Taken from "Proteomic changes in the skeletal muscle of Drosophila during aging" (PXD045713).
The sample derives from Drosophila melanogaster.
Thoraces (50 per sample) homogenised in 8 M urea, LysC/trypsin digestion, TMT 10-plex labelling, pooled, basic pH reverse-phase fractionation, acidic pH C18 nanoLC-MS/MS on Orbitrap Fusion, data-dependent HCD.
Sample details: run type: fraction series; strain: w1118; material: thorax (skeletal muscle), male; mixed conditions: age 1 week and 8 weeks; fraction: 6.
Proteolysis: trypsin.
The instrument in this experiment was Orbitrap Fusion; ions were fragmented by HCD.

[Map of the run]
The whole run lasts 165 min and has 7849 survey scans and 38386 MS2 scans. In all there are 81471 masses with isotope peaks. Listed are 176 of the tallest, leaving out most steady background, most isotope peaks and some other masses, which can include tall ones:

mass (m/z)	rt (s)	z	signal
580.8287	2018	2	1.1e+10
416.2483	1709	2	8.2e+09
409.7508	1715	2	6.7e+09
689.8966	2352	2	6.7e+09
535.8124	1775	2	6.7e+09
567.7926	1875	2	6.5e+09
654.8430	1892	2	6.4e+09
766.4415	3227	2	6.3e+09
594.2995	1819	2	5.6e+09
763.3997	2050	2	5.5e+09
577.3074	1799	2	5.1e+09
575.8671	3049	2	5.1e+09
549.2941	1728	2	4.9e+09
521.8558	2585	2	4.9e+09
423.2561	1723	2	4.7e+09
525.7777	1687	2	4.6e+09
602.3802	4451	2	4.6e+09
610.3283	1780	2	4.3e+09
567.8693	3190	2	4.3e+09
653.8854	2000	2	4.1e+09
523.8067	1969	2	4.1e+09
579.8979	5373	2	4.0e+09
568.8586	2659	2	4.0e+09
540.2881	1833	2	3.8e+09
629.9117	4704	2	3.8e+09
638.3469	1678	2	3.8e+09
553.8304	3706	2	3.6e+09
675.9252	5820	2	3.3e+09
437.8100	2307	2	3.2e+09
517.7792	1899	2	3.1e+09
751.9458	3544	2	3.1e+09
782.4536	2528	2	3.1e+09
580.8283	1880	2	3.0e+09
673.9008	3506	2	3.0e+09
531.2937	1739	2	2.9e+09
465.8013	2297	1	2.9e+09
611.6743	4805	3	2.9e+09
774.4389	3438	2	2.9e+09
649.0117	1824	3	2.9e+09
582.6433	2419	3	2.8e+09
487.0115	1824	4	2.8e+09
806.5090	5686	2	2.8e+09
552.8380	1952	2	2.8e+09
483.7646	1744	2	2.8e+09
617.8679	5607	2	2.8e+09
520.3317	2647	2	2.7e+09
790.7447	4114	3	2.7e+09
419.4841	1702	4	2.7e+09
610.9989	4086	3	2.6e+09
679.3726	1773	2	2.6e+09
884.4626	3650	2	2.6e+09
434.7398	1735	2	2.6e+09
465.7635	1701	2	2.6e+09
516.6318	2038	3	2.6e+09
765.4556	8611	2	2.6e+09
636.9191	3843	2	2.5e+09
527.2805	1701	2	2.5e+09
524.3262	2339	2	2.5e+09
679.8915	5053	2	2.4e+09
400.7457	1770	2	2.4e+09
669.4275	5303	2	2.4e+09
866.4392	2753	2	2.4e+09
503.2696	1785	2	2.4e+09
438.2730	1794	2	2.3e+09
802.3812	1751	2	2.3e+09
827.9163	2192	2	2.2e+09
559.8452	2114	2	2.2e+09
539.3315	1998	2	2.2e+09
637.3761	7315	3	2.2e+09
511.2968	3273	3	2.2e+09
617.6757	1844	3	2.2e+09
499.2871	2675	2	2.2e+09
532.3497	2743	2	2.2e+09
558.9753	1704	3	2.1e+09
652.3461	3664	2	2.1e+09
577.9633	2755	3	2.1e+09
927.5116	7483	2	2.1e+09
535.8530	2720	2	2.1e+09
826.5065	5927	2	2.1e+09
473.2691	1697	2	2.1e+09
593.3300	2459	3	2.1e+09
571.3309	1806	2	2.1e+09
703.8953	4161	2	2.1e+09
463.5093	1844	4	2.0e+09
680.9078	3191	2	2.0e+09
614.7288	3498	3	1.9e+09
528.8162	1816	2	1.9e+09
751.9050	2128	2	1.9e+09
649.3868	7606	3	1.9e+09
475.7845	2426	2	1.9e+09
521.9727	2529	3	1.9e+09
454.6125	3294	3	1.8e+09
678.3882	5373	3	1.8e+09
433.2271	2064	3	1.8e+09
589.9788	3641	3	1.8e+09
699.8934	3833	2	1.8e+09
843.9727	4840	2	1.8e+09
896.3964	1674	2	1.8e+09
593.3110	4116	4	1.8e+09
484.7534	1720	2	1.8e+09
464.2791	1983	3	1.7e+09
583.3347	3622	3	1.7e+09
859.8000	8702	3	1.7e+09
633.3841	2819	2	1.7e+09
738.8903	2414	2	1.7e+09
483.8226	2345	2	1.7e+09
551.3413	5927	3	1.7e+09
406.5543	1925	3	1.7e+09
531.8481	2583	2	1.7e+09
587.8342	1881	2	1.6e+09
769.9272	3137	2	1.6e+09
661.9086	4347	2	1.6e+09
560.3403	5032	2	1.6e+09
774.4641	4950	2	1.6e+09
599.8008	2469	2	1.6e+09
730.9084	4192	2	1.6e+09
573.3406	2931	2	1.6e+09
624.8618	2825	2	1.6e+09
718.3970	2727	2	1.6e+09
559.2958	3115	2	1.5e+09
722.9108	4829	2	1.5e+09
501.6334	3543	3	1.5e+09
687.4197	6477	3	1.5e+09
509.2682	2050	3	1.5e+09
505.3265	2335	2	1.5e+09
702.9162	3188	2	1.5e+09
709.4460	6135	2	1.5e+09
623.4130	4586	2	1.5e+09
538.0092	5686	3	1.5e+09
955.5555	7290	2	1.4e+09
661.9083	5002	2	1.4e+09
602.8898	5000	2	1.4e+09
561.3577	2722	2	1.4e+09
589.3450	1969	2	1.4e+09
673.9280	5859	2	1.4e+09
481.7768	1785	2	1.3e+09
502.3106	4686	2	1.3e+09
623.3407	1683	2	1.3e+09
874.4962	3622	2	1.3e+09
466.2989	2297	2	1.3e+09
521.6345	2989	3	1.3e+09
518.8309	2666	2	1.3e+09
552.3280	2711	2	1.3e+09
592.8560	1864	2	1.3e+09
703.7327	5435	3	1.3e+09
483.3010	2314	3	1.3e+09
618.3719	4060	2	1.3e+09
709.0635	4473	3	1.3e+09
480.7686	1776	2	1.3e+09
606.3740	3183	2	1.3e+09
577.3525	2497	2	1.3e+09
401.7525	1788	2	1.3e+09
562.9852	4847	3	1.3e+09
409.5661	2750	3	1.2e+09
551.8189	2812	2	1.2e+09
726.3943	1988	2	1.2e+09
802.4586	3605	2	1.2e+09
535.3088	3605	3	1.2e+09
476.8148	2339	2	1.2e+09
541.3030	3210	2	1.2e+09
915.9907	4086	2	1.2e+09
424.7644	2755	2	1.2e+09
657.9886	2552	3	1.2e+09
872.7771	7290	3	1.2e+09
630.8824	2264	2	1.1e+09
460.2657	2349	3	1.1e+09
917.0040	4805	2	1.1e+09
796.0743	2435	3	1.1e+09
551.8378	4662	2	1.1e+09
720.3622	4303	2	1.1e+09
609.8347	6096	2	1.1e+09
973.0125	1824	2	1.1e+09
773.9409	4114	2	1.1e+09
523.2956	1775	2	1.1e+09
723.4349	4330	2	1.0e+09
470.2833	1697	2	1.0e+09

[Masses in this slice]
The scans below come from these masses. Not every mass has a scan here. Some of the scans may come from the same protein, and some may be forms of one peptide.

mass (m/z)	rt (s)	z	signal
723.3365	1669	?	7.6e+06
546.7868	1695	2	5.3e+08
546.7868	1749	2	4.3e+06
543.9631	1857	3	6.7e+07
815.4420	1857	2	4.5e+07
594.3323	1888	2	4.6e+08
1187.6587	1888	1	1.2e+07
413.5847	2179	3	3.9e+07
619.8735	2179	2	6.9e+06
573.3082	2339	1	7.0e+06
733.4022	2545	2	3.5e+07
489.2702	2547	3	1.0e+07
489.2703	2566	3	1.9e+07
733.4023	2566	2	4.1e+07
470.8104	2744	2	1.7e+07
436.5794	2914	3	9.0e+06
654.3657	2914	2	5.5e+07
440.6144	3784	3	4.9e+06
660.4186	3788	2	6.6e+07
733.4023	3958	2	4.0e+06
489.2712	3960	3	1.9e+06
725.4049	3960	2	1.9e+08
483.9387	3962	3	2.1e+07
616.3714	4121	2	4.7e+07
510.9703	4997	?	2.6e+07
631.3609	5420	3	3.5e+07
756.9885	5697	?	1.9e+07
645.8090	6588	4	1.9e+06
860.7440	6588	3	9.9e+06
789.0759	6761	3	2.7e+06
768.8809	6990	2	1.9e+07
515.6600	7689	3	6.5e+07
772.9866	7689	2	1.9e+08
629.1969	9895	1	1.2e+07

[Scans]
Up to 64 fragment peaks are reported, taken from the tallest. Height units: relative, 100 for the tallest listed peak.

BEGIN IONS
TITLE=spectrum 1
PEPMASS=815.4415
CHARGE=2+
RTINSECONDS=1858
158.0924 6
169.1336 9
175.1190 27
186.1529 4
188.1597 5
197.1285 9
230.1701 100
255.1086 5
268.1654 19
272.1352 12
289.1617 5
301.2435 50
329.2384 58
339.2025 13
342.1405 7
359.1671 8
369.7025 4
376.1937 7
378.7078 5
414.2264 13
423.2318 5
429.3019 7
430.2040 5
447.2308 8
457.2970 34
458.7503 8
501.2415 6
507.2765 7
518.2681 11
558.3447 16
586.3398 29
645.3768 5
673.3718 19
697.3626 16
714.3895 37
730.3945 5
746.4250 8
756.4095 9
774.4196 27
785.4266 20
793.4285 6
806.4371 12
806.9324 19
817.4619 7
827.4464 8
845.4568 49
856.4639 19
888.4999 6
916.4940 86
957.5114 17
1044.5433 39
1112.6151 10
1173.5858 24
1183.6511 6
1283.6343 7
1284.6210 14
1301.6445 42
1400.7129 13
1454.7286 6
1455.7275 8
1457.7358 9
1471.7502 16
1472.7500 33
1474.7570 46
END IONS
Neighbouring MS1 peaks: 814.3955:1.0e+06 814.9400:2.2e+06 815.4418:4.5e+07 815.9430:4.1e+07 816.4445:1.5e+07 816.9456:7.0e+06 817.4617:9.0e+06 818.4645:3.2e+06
Suggested sequence: [+229.1629]-VQESTAAPVAASNR [almost certain]
Peak annotations: 158.0924 y1-17, 169.1336 int PV-28, 175.1190 y1, 197.1285 int PV, 230.1701 whole tag, 268.1654 int APV, 272.1352 y2-17, 289.1617 y2, 301.2435 a1, 329.2384 b1, 339.2025 int AAPV, 359.1671 y3-17, 376.1937 y3, 429.3019 a2, 430.2040 y4-17, 447.2308 y4, 457.2970 b2, 501.2415 y5-17, 518.2681 y5, 558.3447 a3, 586.3398 b3, 645.3768 a4, 673.3718 b4, 697.3626 y7-17, 714.3895 y7, 746.4250 a5, 756.4095 b5-18, 774.4196 b5, 785.4266 y8, 806.4371 prec-18(2+), 806.9324 prec-17(2+), 817.4619 a6, 827.4464 b6-18, 845.4568 b6, 856.4639 y9, 888.4999 a7, 916.4940 b7, 957.5114 y10, 1044.5433 y11, 1112.6151 b9, 1173.5858 y12, 1183.6511 b10, 1283.6343 y13-18, 1284.6210 y13-17, 1301.6445 y13

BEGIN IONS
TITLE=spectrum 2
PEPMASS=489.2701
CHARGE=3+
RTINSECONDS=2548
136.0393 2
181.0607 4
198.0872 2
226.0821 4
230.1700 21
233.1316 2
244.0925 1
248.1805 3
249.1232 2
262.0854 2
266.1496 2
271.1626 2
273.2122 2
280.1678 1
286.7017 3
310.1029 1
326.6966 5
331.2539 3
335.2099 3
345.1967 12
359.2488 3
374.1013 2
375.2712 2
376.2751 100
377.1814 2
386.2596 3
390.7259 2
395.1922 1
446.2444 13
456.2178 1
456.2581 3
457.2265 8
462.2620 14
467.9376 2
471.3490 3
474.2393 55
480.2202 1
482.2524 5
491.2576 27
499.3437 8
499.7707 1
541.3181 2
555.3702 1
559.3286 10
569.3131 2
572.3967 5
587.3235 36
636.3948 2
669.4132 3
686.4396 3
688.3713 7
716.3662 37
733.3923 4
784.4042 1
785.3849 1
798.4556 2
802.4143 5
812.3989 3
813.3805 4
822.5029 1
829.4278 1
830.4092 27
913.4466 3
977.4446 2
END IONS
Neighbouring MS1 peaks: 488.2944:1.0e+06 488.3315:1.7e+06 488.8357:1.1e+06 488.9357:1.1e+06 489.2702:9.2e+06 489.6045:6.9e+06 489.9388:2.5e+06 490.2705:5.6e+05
Suggested sequence: [+229.1629]-DEIENM[+15.9949]IK[+229.1629] [almost certain]
Peak annotations: 226.0821 int EN-18, 230.1700 whole tag, 244.0925 int EN, 262.0854 int NM[+15.9949], 345.1967 b1, 359.2488 y1-17, 376.2751 y1, 446.2444 a2, 467.9376 prec-64(3+), 471.3490 y2-18, 474.2393 b2, 559.3286 a3, 569.3131 b3-18, 572.3967 y3-64, 587.3235 b3, 636.3948 y3, 686.4396 y4-64, 688.3713 a4, 716.3662 b4, 802.4143 a5, 812.3989 b5-18, 813.3805 b5-17, 830.4092 b5, 913.4466 b6-64, 977.4446 b6

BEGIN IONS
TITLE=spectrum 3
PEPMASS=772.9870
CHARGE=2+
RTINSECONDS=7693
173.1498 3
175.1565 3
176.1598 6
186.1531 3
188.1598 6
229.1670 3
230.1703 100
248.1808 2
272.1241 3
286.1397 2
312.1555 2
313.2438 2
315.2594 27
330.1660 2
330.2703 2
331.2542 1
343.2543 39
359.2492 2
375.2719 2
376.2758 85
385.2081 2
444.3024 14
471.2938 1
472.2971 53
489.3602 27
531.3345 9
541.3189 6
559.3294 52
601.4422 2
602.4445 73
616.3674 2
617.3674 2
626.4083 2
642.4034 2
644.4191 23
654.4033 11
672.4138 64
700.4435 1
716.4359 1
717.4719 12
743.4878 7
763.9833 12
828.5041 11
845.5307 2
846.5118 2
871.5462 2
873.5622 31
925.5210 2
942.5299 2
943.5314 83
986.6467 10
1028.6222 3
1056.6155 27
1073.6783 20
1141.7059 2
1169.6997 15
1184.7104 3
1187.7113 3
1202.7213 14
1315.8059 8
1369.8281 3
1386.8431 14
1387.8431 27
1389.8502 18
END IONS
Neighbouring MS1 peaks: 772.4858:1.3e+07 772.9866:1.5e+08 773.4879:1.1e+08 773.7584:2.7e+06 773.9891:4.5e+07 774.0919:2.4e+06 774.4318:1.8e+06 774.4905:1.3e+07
Suggested sequence: [+229.1629]-LESLVGDLIK[+229.1629] [almost certain]
Peak annotations: 230.1703 whole tag, 272.1241 int VGD, 286.1397 int GDL, 312.1555 int ESL-18, 315.2594 a1, 330.1660 int ESL, 343.2543 b1, 359.2492 y1-17, 376.2758 y1, 385.2081 int LVGD, 444.3024 a2, 472.2971 b2, 489.3602 y2, 531.3345 a3, 541.3189 b3-18, 559.3294 b3, 602.4445 y3, 644.4191 a4, 654.4033 b4-18, 672.4138 b4, 700.4435 y4-17, 717.4719 y4, 763.9833 prec-18(2+), 828.5041 b6, 873.5622 y6, 925.5210 b7-18, 943.5314 b7, 986.6467 y7, 1028.6222 a8, 1056.6155 b8, 1073.6783 y8, 1141.7059 a9, 1169.6997 b9, 1184.7104 y9-18, 1202.7213 y9

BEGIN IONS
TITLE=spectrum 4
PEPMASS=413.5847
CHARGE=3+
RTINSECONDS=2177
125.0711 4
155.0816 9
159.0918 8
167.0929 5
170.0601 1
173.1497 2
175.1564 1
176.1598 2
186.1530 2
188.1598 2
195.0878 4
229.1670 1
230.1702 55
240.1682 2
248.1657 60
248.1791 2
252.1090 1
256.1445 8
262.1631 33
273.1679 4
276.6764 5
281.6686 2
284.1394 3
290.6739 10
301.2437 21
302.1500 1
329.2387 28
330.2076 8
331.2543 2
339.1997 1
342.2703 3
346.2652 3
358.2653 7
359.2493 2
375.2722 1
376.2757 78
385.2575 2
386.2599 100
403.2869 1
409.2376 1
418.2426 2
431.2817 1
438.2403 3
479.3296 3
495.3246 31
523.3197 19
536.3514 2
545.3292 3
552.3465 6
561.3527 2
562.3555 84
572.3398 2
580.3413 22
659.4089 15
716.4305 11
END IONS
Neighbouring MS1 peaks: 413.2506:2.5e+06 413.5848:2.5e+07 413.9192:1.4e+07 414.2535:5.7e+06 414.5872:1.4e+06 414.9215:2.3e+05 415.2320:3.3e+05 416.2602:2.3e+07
Suggested sequence: [+229.1629]-VGHGPWK[+229.1629] [almost certain]
Peak annotations: 155.0816 int GP, 159.0918 Imm-W, 167.0929 int GH-28, 195.0878 int GH, 230.1702 whole tag, 252.1090 int GHG, 256.1445 int PW-28, 262.1631 b3(2+), 273.1679 y2-17(2+), 281.6686 b4-18(2+), 284.1394 int PW, 290.6739 b4(2+), 301.2437 a1, 329.2387 b1, 330.2076 y3(2+), 339.1997 b5(2+), 358.2653 a2, 359.2493 y1-17, 376.2757 y1, 386.2599 b2, 495.3246 a3, 523.3197 b3, 545.3292 y2-17, 552.3465 a4, 562.3555 y2, 580.3413 b4, 659.4089 y3, 716.4305 y4

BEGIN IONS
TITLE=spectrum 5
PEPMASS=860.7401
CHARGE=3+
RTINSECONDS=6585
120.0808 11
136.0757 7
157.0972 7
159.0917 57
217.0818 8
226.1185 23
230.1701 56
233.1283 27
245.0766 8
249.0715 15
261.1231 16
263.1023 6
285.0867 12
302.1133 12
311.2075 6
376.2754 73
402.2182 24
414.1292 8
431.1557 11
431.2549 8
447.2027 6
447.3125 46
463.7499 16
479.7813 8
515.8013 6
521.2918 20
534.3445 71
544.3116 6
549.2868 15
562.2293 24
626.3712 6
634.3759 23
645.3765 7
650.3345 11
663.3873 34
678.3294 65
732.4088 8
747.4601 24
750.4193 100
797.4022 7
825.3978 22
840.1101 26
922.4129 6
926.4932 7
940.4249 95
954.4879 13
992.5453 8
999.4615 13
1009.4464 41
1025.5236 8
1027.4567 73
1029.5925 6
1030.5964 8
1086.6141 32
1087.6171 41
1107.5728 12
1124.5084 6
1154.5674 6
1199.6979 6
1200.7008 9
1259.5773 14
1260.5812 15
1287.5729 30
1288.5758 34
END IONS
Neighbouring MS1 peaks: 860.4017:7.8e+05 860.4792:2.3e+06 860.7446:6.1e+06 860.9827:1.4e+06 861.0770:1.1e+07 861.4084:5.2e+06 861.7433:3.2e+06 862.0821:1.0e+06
Suggested sequence: [+229.1629]-GDFEFDSPYWDEISESAK[+229.1629] [almost certain]
Peak annotations: 120.0808 Imm-F, 136.0757 Imm-Y, 159.0917 Imm-W, 217.0818 int SE, 230.1701 whole tag, 233.1283 int PY-28, 245.0766 int DE, 261.1231 int PY, 263.1023 int DF, 302.1133 int WD, 376.2754 y1, 402.2182 b2, 431.1557 int WDE, 447.2027 int PYW, 447.3125 y2, 521.2918 a3, 534.3445 y3, 549.2868 b3, 562.2293 int PYWD, 645.3765 y4-18, 650.3345 a4, 663.3873 y4, 678.3294 b4, 732.4088 y5-18, 750.4193 y5, 797.4022 a5, 825.3978 b5, 922.4129 b6-18, 940.4249 b6, 992.5453 y7, 999.4615 a7, 1009.4464 b7-18, 1027.4567 b7, 1107.5728 y8, 1124.5084 b8, 1259.5773 a9, 1260.5812 a9 13C, 1287.5729 b9, 1288.5758 b9 13C

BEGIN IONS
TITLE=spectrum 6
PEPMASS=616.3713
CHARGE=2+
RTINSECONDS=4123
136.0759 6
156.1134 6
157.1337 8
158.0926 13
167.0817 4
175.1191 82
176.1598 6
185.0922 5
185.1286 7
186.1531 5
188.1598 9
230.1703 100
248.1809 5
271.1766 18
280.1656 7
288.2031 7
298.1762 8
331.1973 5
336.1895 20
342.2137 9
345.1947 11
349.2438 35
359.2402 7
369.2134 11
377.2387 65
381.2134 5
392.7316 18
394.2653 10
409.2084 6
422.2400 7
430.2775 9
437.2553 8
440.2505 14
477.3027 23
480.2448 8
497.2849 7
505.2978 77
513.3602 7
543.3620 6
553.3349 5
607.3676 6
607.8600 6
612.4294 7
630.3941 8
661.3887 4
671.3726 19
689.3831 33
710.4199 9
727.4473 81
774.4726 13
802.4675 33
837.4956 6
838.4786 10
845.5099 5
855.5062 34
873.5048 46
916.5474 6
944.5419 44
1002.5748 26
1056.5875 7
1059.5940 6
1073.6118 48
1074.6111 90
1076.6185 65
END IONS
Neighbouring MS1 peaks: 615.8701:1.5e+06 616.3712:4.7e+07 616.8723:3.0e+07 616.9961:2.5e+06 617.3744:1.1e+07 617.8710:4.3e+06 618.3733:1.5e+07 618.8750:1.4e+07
Suggested sequence: [+229.1629]-FQPSLAAIR [almost certain]
Peak annotations: 157.1337 int LA-28, 158.0926 y1-17, 167.0817 int PS-18, 175.1191 y1, 185.0922 int PS, 185.1286 int LA, 230.1703 whole tag, 271.1766 y2-17, 280.1656 int PSL-18, 288.2031 y2, 298.1762 int PSL, 342.2137 y3-17, 349.2438 a1, 359.2402 y3, 369.2134 int PSLA, 377.2387 b1, 430.2775 y4, 440.2505 int PSLAA, 477.3027 a2, 505.2978 b2, 543.3620 y5, 553.3349 int PSLAAI, 607.3676 prec-18(2+), 607.8600 prec-17(2+), 630.3941 y6, 661.3887 a4, 671.3726 b4-18, 689.3831 b4, 710.4199 y7-17, 727.4473 y7, 774.4726 a5, 802.4675 b5, 837.4956 y8-18, 838.4786 y8-17, 845.5099 a6, 855.5062 y8, 873.5048 b6, 916.5474 a7, 944.5419 b7

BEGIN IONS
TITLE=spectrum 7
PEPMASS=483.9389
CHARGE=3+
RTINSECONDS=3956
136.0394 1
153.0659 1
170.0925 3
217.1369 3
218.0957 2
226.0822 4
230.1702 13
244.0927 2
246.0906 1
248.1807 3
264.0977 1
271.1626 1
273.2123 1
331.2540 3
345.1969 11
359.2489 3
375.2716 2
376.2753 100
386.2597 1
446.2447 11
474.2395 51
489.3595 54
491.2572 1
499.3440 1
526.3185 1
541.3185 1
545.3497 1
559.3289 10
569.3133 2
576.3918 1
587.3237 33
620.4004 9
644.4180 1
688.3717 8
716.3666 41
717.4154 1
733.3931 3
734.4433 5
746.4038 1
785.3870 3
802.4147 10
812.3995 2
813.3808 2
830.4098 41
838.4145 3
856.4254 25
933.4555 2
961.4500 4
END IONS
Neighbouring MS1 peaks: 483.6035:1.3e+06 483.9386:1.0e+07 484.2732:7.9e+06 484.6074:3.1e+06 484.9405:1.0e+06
Relative to scan 2, the neutral mass is about 15.99 Da lighter. Recurring here: that scan's b1, b2, b3, b4, b5 and y1. Shifted by that mass: that scan's b6 to 961.4500, y3 to 620.4004.
Suggested sequence: [+229.1629]-DEIENMIK[+229.1629] [almost certain]
Peak annotations: 218.0957 int NM-28, 226.0822 int EN-18, 230.1702 whole tag, 244.0927 int EN, 246.0906 int NM, 345.1969 b1, 359.2489 y1-17, 376.2753 y1, 446.2447 a2, 474.2395 b2, 489.3595 y2, 559.3289 a3, 569.3133 b3-18, 587.3237 b3, 620.4004 y3, 688.3717 a4, 716.3666 b4, 717.4154 y4-17, 734.4433 y4, 802.4147 a5, 812.3995 b5-18, 813.3808 b5-17, 830.4098 b5, 933.4555 a6, 961.4500 b6

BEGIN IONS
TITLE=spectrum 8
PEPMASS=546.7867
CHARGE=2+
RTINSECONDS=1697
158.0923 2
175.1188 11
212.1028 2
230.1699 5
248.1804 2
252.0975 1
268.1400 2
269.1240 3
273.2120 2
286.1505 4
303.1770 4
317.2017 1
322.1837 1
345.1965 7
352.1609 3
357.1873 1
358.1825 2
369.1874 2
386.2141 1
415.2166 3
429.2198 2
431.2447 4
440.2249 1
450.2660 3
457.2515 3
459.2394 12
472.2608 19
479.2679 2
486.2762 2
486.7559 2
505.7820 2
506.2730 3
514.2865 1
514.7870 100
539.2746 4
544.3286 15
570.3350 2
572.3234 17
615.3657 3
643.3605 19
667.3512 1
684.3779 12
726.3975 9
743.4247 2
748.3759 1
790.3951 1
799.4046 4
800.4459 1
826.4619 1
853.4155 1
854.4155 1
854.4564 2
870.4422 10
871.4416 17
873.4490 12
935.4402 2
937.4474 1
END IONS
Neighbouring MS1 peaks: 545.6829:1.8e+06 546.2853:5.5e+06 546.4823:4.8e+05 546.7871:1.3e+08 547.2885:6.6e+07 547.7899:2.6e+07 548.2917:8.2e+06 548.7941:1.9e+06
Suggested sequence: [+229.1629]-DNIAM[+15.9949]QR [almost certain]
Peak annotations: 158.0923 y1-17, 175.1188 y1, 230.1699 whole tag, 286.1505 y2-17, 303.1770 y2, 317.2017 a1, 345.1965 b1, 386.2141 y3-64, 431.2447 a2, 457.2515 y4-64, 459.2394 b2, 514.7870 prec-64(2+), 544.3286 a3, 570.3350 y5-64, 572.3234 b3, 615.3657 a4, 643.3605 b4, 684.3779 y6-64, 726.3975 b5-64, 748.3759 y6, 790.3951 b5, 854.4564 b6-64

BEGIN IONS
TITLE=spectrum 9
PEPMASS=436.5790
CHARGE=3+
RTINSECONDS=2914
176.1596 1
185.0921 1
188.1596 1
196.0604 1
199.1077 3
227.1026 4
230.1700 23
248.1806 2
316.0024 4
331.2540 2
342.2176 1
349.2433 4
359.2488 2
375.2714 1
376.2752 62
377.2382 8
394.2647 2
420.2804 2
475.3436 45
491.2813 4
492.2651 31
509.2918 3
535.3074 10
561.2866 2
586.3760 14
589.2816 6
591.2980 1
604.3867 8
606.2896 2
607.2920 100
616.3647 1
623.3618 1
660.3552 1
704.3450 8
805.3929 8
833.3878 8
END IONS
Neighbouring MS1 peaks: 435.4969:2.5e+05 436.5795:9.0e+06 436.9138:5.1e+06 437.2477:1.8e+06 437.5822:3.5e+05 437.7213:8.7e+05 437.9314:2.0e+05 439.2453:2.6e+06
Suggested sequence: [+229.1629]-FDDPEVK[+229.1629] [almost certain]
Peak annotations: 199.1077 int PE-28, 227.1026 int PE, 230.1700 whole tag, 342.2176 y4-18(2+), 349.2433 a1, 359.2488 y1-17, 376.2752 y1, 377.2382 b1, 475.3436 y2, 492.2651 b2, 586.3760 y3-18, 589.2816 b3-18, 604.3867 y3, 607.2920 b3, 704.3450 b4, 805.3929 a5, 833.3878 b5

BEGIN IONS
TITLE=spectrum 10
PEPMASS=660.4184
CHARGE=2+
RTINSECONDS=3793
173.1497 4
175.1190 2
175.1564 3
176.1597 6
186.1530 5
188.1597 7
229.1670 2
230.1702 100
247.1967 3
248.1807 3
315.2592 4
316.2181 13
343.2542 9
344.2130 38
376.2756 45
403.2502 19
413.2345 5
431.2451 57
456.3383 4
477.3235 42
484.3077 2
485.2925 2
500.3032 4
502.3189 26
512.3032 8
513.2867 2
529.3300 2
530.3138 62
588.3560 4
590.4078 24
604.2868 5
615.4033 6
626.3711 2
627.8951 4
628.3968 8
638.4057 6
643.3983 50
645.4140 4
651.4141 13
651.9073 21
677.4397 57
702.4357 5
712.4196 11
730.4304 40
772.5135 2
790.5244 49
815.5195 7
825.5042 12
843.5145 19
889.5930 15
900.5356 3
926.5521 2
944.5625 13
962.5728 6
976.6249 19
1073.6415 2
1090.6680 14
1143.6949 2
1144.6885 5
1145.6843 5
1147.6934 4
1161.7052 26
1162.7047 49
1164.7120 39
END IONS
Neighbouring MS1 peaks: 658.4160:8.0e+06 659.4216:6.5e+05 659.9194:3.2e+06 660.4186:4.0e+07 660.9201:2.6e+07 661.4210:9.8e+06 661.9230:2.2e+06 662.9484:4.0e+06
Suggested sequence: [+229.1629]-NSVLSLTK[+229.1629] [almost certain]
Peak annotations: 230.1702 whole tag, 316.2181 a1, 344.2130 b1, 376.2756 y1, 403.2502 a2, 413.2345 b2-18, 431.2451 b2, 477.3235 y2, 502.3189 a3, 512.3032 b3-18, 513.2867 b3-17, 530.3138 b3, 590.4078 y3, 615.4033 a4, 626.3711 b4-17, 643.3983 b4, 651.4141 prec-18(2+), 651.9073 prec-17(2+), 677.4397 y4, 702.4357 a5, 712.4196 b5-18, 730.4304 b5, 772.5135 y5-18, 790.5244 y5, 815.5195 a6, 825.5042 b6-18, 843.5145 b6, 889.5930 y6, 926.5521 b7-18, 944.5625 b7, 976.6249 y7

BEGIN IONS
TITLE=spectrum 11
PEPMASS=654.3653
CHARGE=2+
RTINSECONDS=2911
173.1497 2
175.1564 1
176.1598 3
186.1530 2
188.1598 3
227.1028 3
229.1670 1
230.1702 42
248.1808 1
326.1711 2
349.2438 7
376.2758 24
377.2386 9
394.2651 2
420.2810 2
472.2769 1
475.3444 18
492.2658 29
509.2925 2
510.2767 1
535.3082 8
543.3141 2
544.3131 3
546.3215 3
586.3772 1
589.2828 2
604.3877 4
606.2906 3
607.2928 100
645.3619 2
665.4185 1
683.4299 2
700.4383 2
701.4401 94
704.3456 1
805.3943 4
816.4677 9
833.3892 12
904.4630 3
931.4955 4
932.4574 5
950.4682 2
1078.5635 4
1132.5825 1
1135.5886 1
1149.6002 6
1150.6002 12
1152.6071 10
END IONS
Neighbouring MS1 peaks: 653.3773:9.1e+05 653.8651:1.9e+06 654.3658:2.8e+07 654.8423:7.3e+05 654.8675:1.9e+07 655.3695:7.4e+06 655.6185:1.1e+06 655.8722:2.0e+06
The same neutral mass as scan 9, in a different charge state and at about the same time. Shared peaks include that scan's b1, b2, b3, b4, b5, y1, y2 and y3.
Suggested sequence: [+229.1629]-FDDPEVK[+229.1629] [almost certain]
Peak annotations: 227.1028 int PE, 230.1702 whole tag, 326.1711 int PEV, 349.2438 a1, 376.2758 y1, 377.2386 b1, 475.3444 y2, 492.2658 b2, 586.3772 y3-18, 589.2828 b3-18, 604.3877 y3, 607.2928 b3, 645.3619 prec-18(2+), 683.4299 y4-18, 701.4401 y4, 704.3456 b4, 805.3943 a5, 816.4677 y5, 833.3892 b5, 904.4630 a6, 931.4955 y6, 932.4574 b6

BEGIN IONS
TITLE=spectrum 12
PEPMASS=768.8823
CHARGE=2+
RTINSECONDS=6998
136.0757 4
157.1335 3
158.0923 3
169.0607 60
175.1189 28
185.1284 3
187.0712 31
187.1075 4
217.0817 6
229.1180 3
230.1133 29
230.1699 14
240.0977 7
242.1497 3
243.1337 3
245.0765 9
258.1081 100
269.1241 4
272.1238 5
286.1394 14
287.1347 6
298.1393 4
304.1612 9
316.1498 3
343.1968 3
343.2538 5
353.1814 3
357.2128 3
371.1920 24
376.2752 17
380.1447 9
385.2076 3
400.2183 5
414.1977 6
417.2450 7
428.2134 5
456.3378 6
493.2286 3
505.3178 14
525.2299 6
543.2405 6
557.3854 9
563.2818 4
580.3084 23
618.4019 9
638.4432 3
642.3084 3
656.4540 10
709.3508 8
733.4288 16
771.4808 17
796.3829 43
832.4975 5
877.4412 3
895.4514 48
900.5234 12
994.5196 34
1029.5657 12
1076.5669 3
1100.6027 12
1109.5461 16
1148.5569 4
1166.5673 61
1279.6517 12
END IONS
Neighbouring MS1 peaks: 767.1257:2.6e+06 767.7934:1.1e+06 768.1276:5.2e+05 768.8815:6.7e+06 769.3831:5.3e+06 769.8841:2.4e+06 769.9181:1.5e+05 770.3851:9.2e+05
Suggested sequence: [+42.0106]-SGALGDVVSEYLER [almost certain]
Peak annotations: 136.0757 Imm-Y, 157.1335 int AL-28, 158.0923 y1-17, 169.0607 b2-18, 175.1189 y1, 185.1284 int AL, 187.0712 b2, 187.1075 int VS, 217.0817 int SE, 230.1133 a3, 240.0977 b3-18, 242.1497 int GAL, 243.1337 int LE, 258.1081 b3, 272.1238 int GDV, 286.1394 int LGD, 287.1347 y2-17, 298.1393 int VSE-18, 304.1612 y2, 316.1498 int VSE, 343.1968 a4, 353.1814 b4-18, 371.1920 b4, 380.1447 int SEY, 385.2076 int LGDV, 400.2183 y3-17, 417.2450 y3, 428.2134 b5, 493.2286 int SEYL, 525.2299 b6-18, 543.2405 b6, 563.2818 y4-17, 580.3084 y4, 642.3084 b7, 709.3508 y5, 796.3829 y6, 877.4412 y7-18, 895.4514 y7, 994.5196 y8, 1109.5461 y9, 1148.5569 y10-18, 1166.5673 y10, 1279.6517 y11

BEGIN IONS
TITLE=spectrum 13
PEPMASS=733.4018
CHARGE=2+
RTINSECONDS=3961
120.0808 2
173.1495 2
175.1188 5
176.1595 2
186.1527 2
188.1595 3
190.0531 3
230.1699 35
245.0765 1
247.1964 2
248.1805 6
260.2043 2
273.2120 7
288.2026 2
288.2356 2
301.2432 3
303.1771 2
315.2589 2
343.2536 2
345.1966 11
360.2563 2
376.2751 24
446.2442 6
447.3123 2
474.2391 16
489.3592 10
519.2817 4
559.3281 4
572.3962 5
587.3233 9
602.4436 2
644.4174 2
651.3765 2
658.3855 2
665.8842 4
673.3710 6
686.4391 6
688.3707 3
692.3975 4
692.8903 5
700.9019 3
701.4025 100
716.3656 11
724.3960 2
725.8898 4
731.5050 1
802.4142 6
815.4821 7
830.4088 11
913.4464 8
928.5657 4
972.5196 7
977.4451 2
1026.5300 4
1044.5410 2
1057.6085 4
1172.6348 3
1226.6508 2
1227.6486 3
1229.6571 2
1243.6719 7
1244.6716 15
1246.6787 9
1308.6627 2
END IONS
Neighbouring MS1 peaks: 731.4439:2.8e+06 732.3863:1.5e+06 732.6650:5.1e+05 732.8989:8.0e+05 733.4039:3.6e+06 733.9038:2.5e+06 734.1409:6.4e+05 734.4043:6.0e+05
Same neutral mass as scan 2, at another charge, but 24 min later. Shared peaks include that scan's b1, b2, b3, b4, b5, b6 and y1.
Suggested sequence: [+229.1629]-DEIENM[+15.9949]IK[+229.1629] [almost certain]
Peak annotations: 230.1699 whole tag, 345.1966 b1, 376.2751 y1, 446.2442 a2, 474.2391 b2, 489.3592 y2, 559.3281 a3, 572.3962 y3-64, 587.3233 b3, 686.4391 y4-64, 688.3707 a4, 701.4025 prec-64(2+), 716.3656 b4, 724.3960 prec-18(2+), 802.4142 a5, 815.4821 y5-64, 830.4088 b5, 913.4464 b6-64, 928.5657 y6-64, 977.4451 b6, 1026.5300 b7-64, 1057.6085 y7-64

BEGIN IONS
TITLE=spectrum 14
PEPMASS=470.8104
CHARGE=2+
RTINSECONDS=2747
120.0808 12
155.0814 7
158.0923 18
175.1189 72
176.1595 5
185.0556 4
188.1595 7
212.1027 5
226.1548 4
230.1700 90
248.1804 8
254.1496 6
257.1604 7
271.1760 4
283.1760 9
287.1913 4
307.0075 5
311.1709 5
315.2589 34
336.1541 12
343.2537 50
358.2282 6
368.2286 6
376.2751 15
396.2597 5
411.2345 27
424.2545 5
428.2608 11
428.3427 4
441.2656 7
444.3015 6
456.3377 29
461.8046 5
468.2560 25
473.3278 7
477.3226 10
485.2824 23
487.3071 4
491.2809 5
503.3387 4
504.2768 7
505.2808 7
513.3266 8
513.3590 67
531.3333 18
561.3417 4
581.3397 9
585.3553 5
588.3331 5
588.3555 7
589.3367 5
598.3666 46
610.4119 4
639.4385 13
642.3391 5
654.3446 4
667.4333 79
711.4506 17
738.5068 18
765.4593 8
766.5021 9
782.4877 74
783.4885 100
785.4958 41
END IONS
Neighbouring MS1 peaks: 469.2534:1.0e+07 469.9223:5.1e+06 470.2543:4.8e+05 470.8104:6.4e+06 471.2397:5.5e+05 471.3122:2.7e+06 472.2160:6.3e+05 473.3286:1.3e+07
Suggested sequence: [+229.1629]-ILGPGVR [almost certain]
Peak annotations: 155.0814 int GP, 158.0923 y1-17, 175.1189 y1, 212.1027 int GPG, 230.1700 whole tag, 254.1496 int PGV, 257.1604 y2-17, 311.1709 int GPGV, 315.2589 a1, 343.2537 b1, 411.2345 y4-17, 428.2608 y4, 428.3427 a2, 456.3377 b2, 461.8046 prec-18(2+), 468.2560 y5-17, 485.2824 y5, 513.3590 b3, 581.3397 y6-17, 598.3666 y6, 610.4119 b4, 639.4385 a5, 667.4333 b5, 738.5068 a6, 766.5021 b6

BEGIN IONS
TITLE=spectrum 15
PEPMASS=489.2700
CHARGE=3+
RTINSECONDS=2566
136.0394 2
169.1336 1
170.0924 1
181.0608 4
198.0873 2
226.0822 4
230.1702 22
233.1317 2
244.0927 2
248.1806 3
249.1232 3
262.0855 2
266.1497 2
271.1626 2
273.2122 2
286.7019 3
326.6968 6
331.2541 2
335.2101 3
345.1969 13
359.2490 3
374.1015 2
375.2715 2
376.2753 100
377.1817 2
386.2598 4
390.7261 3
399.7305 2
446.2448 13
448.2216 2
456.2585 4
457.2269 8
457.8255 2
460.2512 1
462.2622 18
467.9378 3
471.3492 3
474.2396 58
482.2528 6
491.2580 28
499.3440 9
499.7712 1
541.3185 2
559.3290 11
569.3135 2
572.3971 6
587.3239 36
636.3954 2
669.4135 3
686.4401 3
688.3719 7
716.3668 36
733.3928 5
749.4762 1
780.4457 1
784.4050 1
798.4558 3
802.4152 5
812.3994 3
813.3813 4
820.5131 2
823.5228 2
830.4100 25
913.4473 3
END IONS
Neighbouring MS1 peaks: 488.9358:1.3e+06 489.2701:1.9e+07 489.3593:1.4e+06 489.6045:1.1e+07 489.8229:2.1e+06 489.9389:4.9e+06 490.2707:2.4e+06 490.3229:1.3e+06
The same precursor as scan 2 and at about the same time. Recurring here: scan 2's b1, b2, b3, b4, b5, y1 and y3.
Suggested sequence: [+229.1629]-DEIENM[+15.9949]IK[+229.1629] [almost certain]
Peak annotations: 226.0822 int EN-18, 230.1702 whole tag, 244.0927 int EN, 262.0855 int NM[+15.9949], 345.1969 b1, 359.2490 y1-17, 376.2753 y1, 446.2448 a2, 467.9378 prec-64(3+), 471.3492 y2-18, 474.2396 b2, 559.3290 a3, 569.3135 b3-18, 572.3971 y3-64, 587.3239 b3, 636.3954 y3, 686.4401 y4-64, 688.3719 a4, 716.3668 b4, 802.4152 a5, 812.3994 b5-18, 813.3813 b5-17, 830.4100 b5, 913.4473 b6-64

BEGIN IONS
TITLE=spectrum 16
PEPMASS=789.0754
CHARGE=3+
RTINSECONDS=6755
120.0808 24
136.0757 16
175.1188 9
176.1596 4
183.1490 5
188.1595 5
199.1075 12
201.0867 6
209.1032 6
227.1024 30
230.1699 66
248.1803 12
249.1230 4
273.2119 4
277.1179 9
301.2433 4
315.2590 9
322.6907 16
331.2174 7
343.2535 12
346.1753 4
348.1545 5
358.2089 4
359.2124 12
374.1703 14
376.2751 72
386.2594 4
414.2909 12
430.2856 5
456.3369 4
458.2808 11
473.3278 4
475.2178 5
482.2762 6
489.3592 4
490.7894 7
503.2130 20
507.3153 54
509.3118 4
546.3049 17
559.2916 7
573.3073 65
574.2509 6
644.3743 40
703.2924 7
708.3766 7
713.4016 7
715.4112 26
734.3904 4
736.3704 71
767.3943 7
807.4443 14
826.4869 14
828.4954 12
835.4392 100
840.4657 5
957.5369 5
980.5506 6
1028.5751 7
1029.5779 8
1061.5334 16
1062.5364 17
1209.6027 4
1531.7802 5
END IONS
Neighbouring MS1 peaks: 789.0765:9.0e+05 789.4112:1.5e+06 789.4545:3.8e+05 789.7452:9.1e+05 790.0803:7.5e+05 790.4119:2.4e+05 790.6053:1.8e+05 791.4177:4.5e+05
Suggested sequence: [+229.1629]-EVDYVPEFEAELAHMK[+229.1629] [almost certain]
Peak annotations: 120.0808 Imm-F, 136.0757 Imm-Y, 199.1075 int PE-28, 201.0867 int EA, 209.1032 int AH, 227.1024 int PE, 230.1699 whole tag, 249.1230 int EF-28, 277.1179 int EF, 322.6907 y3(2+), 331.2174 a1, 348.1545 int FEA, 358.2089 y4(2+), 359.2124 b1, 374.1703 int PEF, 376.2751 y1, 430.2856 a2, 458.2808 b2, 475.2178 int DYVP, 503.2130 int PEFE, 507.3153 y2, 573.3073 b3, 574.2509 int PEFEA, 644.3743 y3, 703.2924 int PEFEAE, 708.3766 a4, 715.4112 y4, 736.3704 b4, 807.4443 a5, 828.4954 y5, 835.4392 b5, 957.5369 y6, 1028.5751 y7, 1029.5779 y7 13C, 1061.5334 b7, 1062.5364 b7 13C

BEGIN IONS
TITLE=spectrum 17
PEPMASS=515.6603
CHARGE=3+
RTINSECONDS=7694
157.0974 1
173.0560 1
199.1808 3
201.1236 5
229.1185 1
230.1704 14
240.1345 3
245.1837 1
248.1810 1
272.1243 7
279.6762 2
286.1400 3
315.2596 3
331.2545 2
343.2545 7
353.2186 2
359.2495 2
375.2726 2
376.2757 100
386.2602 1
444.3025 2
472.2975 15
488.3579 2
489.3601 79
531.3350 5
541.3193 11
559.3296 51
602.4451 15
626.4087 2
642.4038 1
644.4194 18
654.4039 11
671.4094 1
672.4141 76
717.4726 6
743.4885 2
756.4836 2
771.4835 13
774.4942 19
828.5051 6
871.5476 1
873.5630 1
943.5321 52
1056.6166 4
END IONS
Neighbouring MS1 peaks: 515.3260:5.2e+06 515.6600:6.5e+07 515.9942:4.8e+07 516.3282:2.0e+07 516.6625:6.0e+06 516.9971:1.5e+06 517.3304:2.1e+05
The same neutral mass as scan 3, in a different charge state and at about the same time. Recurring here: scan 3's b6, b7, b8, y1, y2, y3, y4 and y6.
Suggested sequence: [+229.1629]-LESLVGDLIK[+229.1629] [almost certain]
Peak annotations: 157.0974 int VG, 173.0560 int GD, 201.1236 int SL, 229.1185 int DL, 230.1704 whole tag, 245.1837 y2(2+), 272.1243 int VGD, 286.1400 int GDL, 315.2596 a1, 343.2545 b1, 359.2495 y1-17, 376.2757 y1, 444.3025 a2, 472.2975 b2, 489.3601 y2, 531.3350 a3, 541.3193 b3-18, 559.3296 b3, 602.4451 y3, 644.4194 a4, 654.4039 b4-18, 672.4141 b4, 717.4726 y4, 743.4885 a5, 756.4836 y5-18, 771.4835 b5, 774.4942 y5, 828.5051 b6, 873.5630 y6, 943.5321 b7, 1056.6166 b8

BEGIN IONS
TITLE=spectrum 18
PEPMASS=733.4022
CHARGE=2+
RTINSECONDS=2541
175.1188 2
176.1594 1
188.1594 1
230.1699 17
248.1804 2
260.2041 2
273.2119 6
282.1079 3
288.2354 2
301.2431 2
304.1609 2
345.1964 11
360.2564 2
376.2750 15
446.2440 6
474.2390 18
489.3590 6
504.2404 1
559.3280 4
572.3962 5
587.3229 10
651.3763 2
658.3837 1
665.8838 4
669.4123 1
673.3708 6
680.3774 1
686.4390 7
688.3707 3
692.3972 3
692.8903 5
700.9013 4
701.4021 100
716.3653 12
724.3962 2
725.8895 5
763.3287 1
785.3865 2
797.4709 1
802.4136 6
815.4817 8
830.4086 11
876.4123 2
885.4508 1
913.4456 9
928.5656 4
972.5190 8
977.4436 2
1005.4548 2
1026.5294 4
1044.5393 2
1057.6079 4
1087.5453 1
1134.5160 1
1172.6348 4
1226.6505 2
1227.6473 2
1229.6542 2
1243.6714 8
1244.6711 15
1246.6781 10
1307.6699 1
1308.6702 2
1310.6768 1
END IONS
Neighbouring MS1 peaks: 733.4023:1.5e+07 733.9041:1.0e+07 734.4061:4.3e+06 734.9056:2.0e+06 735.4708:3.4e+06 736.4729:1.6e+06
Same precursor as scan 13, but 24 min earlier. Shared peaks include scan 13's b1, b2, b3, b4, b5, b6, y1 and y2.
Suggested sequence: [+229.1629]-DEIENM[+15.9949]IK[+229.1629] [almost certain]
Peak annotations: 230.1699 whole tag, 345.1964 b1, 376.2750 y1, 446.2440 a2, 474.2390 b2, 489.3590 y2, 559.3280 a3, 572.3962 y3-64, 587.3229 b3, 686.4390 y4-64, 688.3707 a4, 701.4021 prec-64(2+), 716.3653 b4, 724.3962 prec-18(2+), 802.4136 a5, 815.4817 y5-64, 830.4086 b5, 913.4456 b6-64, 928.5656 y6-64, 977.4436 b6, 1026.5294 b7-64, 1057.6079 y7-64

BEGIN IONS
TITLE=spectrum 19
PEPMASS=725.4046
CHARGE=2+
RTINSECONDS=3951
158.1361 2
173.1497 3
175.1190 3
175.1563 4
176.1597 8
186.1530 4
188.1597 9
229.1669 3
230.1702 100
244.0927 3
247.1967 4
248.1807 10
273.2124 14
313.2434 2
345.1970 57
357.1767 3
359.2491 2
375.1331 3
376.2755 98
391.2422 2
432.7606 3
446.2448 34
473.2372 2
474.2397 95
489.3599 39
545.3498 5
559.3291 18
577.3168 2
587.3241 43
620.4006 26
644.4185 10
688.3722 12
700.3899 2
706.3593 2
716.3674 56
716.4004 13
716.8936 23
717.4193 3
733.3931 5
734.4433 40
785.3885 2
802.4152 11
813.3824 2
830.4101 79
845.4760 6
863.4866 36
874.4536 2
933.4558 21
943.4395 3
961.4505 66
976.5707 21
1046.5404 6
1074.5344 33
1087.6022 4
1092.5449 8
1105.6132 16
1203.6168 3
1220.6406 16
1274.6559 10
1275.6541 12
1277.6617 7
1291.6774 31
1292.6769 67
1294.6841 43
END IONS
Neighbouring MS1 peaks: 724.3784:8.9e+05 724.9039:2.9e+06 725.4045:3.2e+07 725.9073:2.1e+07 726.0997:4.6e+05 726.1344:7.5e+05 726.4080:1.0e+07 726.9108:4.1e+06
The same neutral mass as scan 7, at another charge and at about the same time. The peaks in common include scan 7's b3, b4, b5, b6, y1, y2, y3 and y4.
Suggested sequence: [+229.1629]-DEIENMIK[+229.1629] [almost certain]
Peak annotations: 230.1702 whole tag, 244.0927 int EN, 345.1970 b1, 357.1767 int IEN, 359.2491 y1-17, 375.1331 int ENM, 376.2755 y1, 446.2448 a2, 474.2397 b2, 489.3599 y2, 559.3291 a3, 587.3241 b3, 620.4006 y3, 688.3722 a4, 716.3674 b4, 716.4004 prec-18(2+), 716.8936 prec-17(2+), 717.4193 y4-17, 734.4433 y4, 802.4152 a5, 813.3824 b5-17, 830.4101 b5, 845.4760 y5-18, 863.4866 y5, 933.4558 a6, 943.4395 b6-18, 961.4505 b6, 976.5707 y6, 1046.5404 a7, 1074.5344 b7, 1087.6022 y7-18, 1105.6132 y7

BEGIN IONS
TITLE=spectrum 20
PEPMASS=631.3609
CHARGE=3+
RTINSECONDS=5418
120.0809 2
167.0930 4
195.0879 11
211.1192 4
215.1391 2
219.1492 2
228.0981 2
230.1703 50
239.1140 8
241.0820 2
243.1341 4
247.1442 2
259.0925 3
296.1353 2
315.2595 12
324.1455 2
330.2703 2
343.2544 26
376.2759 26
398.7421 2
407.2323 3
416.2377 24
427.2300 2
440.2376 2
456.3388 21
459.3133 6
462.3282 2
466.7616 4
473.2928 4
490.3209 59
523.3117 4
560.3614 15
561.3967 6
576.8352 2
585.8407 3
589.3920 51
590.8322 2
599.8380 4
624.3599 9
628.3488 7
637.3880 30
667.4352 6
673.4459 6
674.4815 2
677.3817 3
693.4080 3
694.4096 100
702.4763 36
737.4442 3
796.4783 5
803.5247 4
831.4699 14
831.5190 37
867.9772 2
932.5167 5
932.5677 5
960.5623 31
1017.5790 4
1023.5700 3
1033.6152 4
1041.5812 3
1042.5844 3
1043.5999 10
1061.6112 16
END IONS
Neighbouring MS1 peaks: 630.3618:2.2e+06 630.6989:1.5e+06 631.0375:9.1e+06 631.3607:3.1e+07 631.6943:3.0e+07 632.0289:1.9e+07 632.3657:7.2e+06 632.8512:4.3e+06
Suggested sequence: [+229.1629]-IFVLEETHGFNK[+229.1629] [almost certain]
Peak annotations: 120.0809 Imm-F, 167.0930 int HG-28, 195.0879 int HG, 211.1192 int TH-28, 215.1391 int LE-28, 219.1492 int FV-28, 230.1703 whole tag, 239.1140 int TH, 241.0820 int EE-18, 243.1341 int LE, 247.1442 int FV, 259.0925 int EE, 296.1353 int THG, 315.2595 a1, 343.2544 b1, 376.2759 y1, 416.2377 y5(2+), 462.3282 a2, 466.7616 y6(2+), 473.2928 y2-17, 490.3209 b2, 561.3967 a3, 589.3920 b3, 590.8322 b8-18(2+), 599.8380 b8(2+), 628.3488 b9(2+), 637.3880 y3, 674.4815 a4, 677.3817 y4-17, 694.4096 y4, 702.4763 b4, 803.5247 a5, 831.4699 y5, 831.5190 b5, 932.5167 y6, 932.5677 a6, 960.5623 b6, 1033.6152 a7, 1043.5999 b7-18, 1061.6112 b7
Likely interfering peptide: [+229.1629]-IIPNESGTLITM[+15.9949]K[+229.1629] (3+), giving 456.3388 b2, 523.3117 y2, 624.3599 y3, 667.4352 b4, 737.4442 y4, 796.4783 b5, 1041.5812 b8

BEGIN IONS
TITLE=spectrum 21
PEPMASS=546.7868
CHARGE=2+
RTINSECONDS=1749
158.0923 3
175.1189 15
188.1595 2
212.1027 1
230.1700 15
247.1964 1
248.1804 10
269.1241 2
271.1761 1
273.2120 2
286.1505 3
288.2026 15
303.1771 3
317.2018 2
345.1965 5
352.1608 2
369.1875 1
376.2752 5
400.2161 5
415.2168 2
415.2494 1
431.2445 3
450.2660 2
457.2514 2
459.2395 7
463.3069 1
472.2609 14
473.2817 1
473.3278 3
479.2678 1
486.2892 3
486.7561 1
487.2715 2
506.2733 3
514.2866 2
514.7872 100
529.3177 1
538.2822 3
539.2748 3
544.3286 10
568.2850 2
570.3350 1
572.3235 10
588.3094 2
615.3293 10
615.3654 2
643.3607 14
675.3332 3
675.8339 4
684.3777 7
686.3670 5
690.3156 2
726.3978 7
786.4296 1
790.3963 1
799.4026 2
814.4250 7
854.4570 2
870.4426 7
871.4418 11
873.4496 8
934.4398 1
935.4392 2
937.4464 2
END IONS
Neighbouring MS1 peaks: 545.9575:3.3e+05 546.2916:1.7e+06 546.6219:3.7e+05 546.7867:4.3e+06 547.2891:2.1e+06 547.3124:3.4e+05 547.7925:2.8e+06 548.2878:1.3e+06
The same precursor as scan 8. Recurring here: that scan's b1, b2, b3, b4, b5, y1 and y2.
Suggested sequence: [+229.1629]-DNIAM[+15.9949]QR [almost certain]
Peak annotations: 158.0923 y1-17, 175.1189 y1, 230.1700 whole tag, 286.1505 y2-17, 303.1771 y2, 317.2018 a1, 345.1965 b1, 431.2445 a2, 457.2514 y4-64, 459.2395 b2, 514.7872 prec-64(2+), 544.3286 a3, 570.3350 y5-64, 572.3235 b3, 615.3654 a4, 643.3607 b4, 684.3777 y6-64, 726.3978 b5-64, 790.3963 b5, 854.4570 b6-64

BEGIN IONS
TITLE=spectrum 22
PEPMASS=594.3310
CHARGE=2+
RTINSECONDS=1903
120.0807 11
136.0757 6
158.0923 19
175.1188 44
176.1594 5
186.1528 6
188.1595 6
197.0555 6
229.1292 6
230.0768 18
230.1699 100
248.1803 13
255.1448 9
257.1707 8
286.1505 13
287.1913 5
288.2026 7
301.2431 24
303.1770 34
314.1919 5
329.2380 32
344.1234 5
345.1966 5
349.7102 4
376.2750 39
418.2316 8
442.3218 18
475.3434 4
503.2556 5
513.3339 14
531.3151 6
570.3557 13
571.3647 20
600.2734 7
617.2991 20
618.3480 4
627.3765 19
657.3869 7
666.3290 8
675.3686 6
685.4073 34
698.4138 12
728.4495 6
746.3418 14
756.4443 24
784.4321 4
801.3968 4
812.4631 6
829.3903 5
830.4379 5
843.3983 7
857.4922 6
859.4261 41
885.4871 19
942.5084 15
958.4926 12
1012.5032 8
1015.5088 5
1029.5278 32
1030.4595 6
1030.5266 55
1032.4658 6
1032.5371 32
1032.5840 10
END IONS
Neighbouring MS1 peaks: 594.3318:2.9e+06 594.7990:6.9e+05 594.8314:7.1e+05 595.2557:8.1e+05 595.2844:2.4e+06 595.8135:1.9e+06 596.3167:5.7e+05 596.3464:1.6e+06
Suggested sequence: [+229.1629]-VIENAEGAR [almost certain]
Peak annotations: 158.0923 y1-17, 175.1188 y1, 229.1292 y2-17, 230.1699 whole tag, 286.1505 y3-17, 301.2431 a1, 303.1770 y3, 329.2380 b1, 442.3218 b2, 503.2556 y5, 571.3647 b3, 600.2734 y6-17, 617.2991 y6, 685.4073 b4, 728.4495 a5, 746.3418 y7, 756.4443 b5, 857.4922 a6, 859.4261 y8, 885.4871 b6, 942.5084 b7

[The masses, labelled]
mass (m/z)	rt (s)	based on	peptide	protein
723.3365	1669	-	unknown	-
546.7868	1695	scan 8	[+229.1629]-DNIAM[+15.9949]QR	Hsc70-5
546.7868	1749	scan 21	[+229.1629]-DNIAM[+15.9949]QR	Hsc70-5
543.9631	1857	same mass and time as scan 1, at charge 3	[+229.1629]-VQESTAAPVAASNR	CG3760
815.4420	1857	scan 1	[+229.1629]-VQESTAAPVAASNR	CG3760
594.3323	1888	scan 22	[+229.1629]-VIENAEGAR	Hsc70-5
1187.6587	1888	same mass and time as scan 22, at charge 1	[+229.1629]-VIENAEGAR	Hsc70-5
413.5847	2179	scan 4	[+229.1629]-VGHGPWK[+229.1629]	CG3760
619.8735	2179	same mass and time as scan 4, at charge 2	[+229.1629]-VGHGPWK[+229.1629]	CG3760
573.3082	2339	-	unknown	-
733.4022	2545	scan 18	[+229.1629]-DEIENM[+15.9949]IK[+229.1629]	Hsc70-5
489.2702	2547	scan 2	[+229.1629]-DEIENM[+15.9949]IK[+229.1629]	Hsc70-5
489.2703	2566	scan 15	[+229.1629]-DEIENM[+15.9949]IK[+229.1629]	Hsc70-5
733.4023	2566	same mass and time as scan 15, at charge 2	[+229.1629]-DEIENM[+15.9949]IK[+229.1629]	Hsc70-5
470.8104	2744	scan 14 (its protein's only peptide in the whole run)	[+229.1629]-ILGPGVR	LD15494p (Q9VTD9) (rests on one peptide)
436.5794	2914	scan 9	[+229.1629]-FDDPEVK[+229.1629]	Hsc70-5
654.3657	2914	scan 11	[+229.1629]-FDDPEVK[+229.1629]	Hsc70-5
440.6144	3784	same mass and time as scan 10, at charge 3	[+229.1629]-NSVLSLTK[+229.1629]	GH22266p (Q9W0L6)
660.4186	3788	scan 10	[+229.1629]-NSVLSLTK[+229.1629]	GH22266p (Q9W0L6)
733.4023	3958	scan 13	[+229.1629]-DEIENM[+15.9949]IK[+229.1629]	Hsc70-5
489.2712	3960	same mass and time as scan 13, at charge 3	[+229.1629]-DEIENM[+15.9949]IK[+229.1629]	Hsc70-5
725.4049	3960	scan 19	[+229.1629]-DEIENMIK[+229.1629]	Hsc70-5
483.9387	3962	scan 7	[+229.1629]-DEIENMIK[+229.1629]	Hsc70-5
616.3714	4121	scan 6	[+229.1629]-FQPSLAAIR	GH22266p (Q9W0L6)
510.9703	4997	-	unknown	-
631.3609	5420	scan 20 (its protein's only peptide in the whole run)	[+229.1629]-IFVLEETHGFNK[+229.1629]	ste24a (rests on one peptide)
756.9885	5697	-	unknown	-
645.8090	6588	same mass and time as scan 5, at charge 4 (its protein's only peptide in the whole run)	[+229.1629]-GDFEFDSPYWDEISESAK[+229.1629]	CaMKI (rests on one peptide)
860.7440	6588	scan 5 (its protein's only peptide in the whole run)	[+229.1629]-GDFEFDSPYWDEISESAK[+229.1629]	CaMKI (rests on one peptide)
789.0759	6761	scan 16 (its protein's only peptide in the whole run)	[+229.1629]-EVDYVPEFEAELAHMK[+229.1629]	RH01675p (Q8MRA1) (rests on one peptide)
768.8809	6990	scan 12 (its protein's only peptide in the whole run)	[+42.0106]-SGALGDVVSEYLER	Solute carrier family 66 member 3 (Q9VZF3) (rests on one peptide)
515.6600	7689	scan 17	[+229.1629]-LESLVGDLIK[+229.1629]	Hsc70-5
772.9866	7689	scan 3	[+229.1629]-LESLVGDLIK[+229.1629]	Hsc70-5
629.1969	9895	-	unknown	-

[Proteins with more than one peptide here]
- Scans 1 and 4: 2 peptides of Protein CDV3 homolog (CG3760, Q8MMC4). These scans cover residues 147-153 and 249-262 of its 271 residues.
- Scans 2, 3, 7, 8, 9, 11, 13, 15, 17, 18, 19, 21 and 22: 5 peptides of Heat shock 70 kDa protein cognate 5 (Hsc70-5, P29845). These scans cover residues 76-84, 127-133, 301-307, 351-360 and 556-563 of its 686 residues.
- Scans 6 and 10: 2 peptides of GH22266p (Dmel\CG13907, Q9W0L6). These scans cover residues 434-442 and 511-518 of its 816 residues.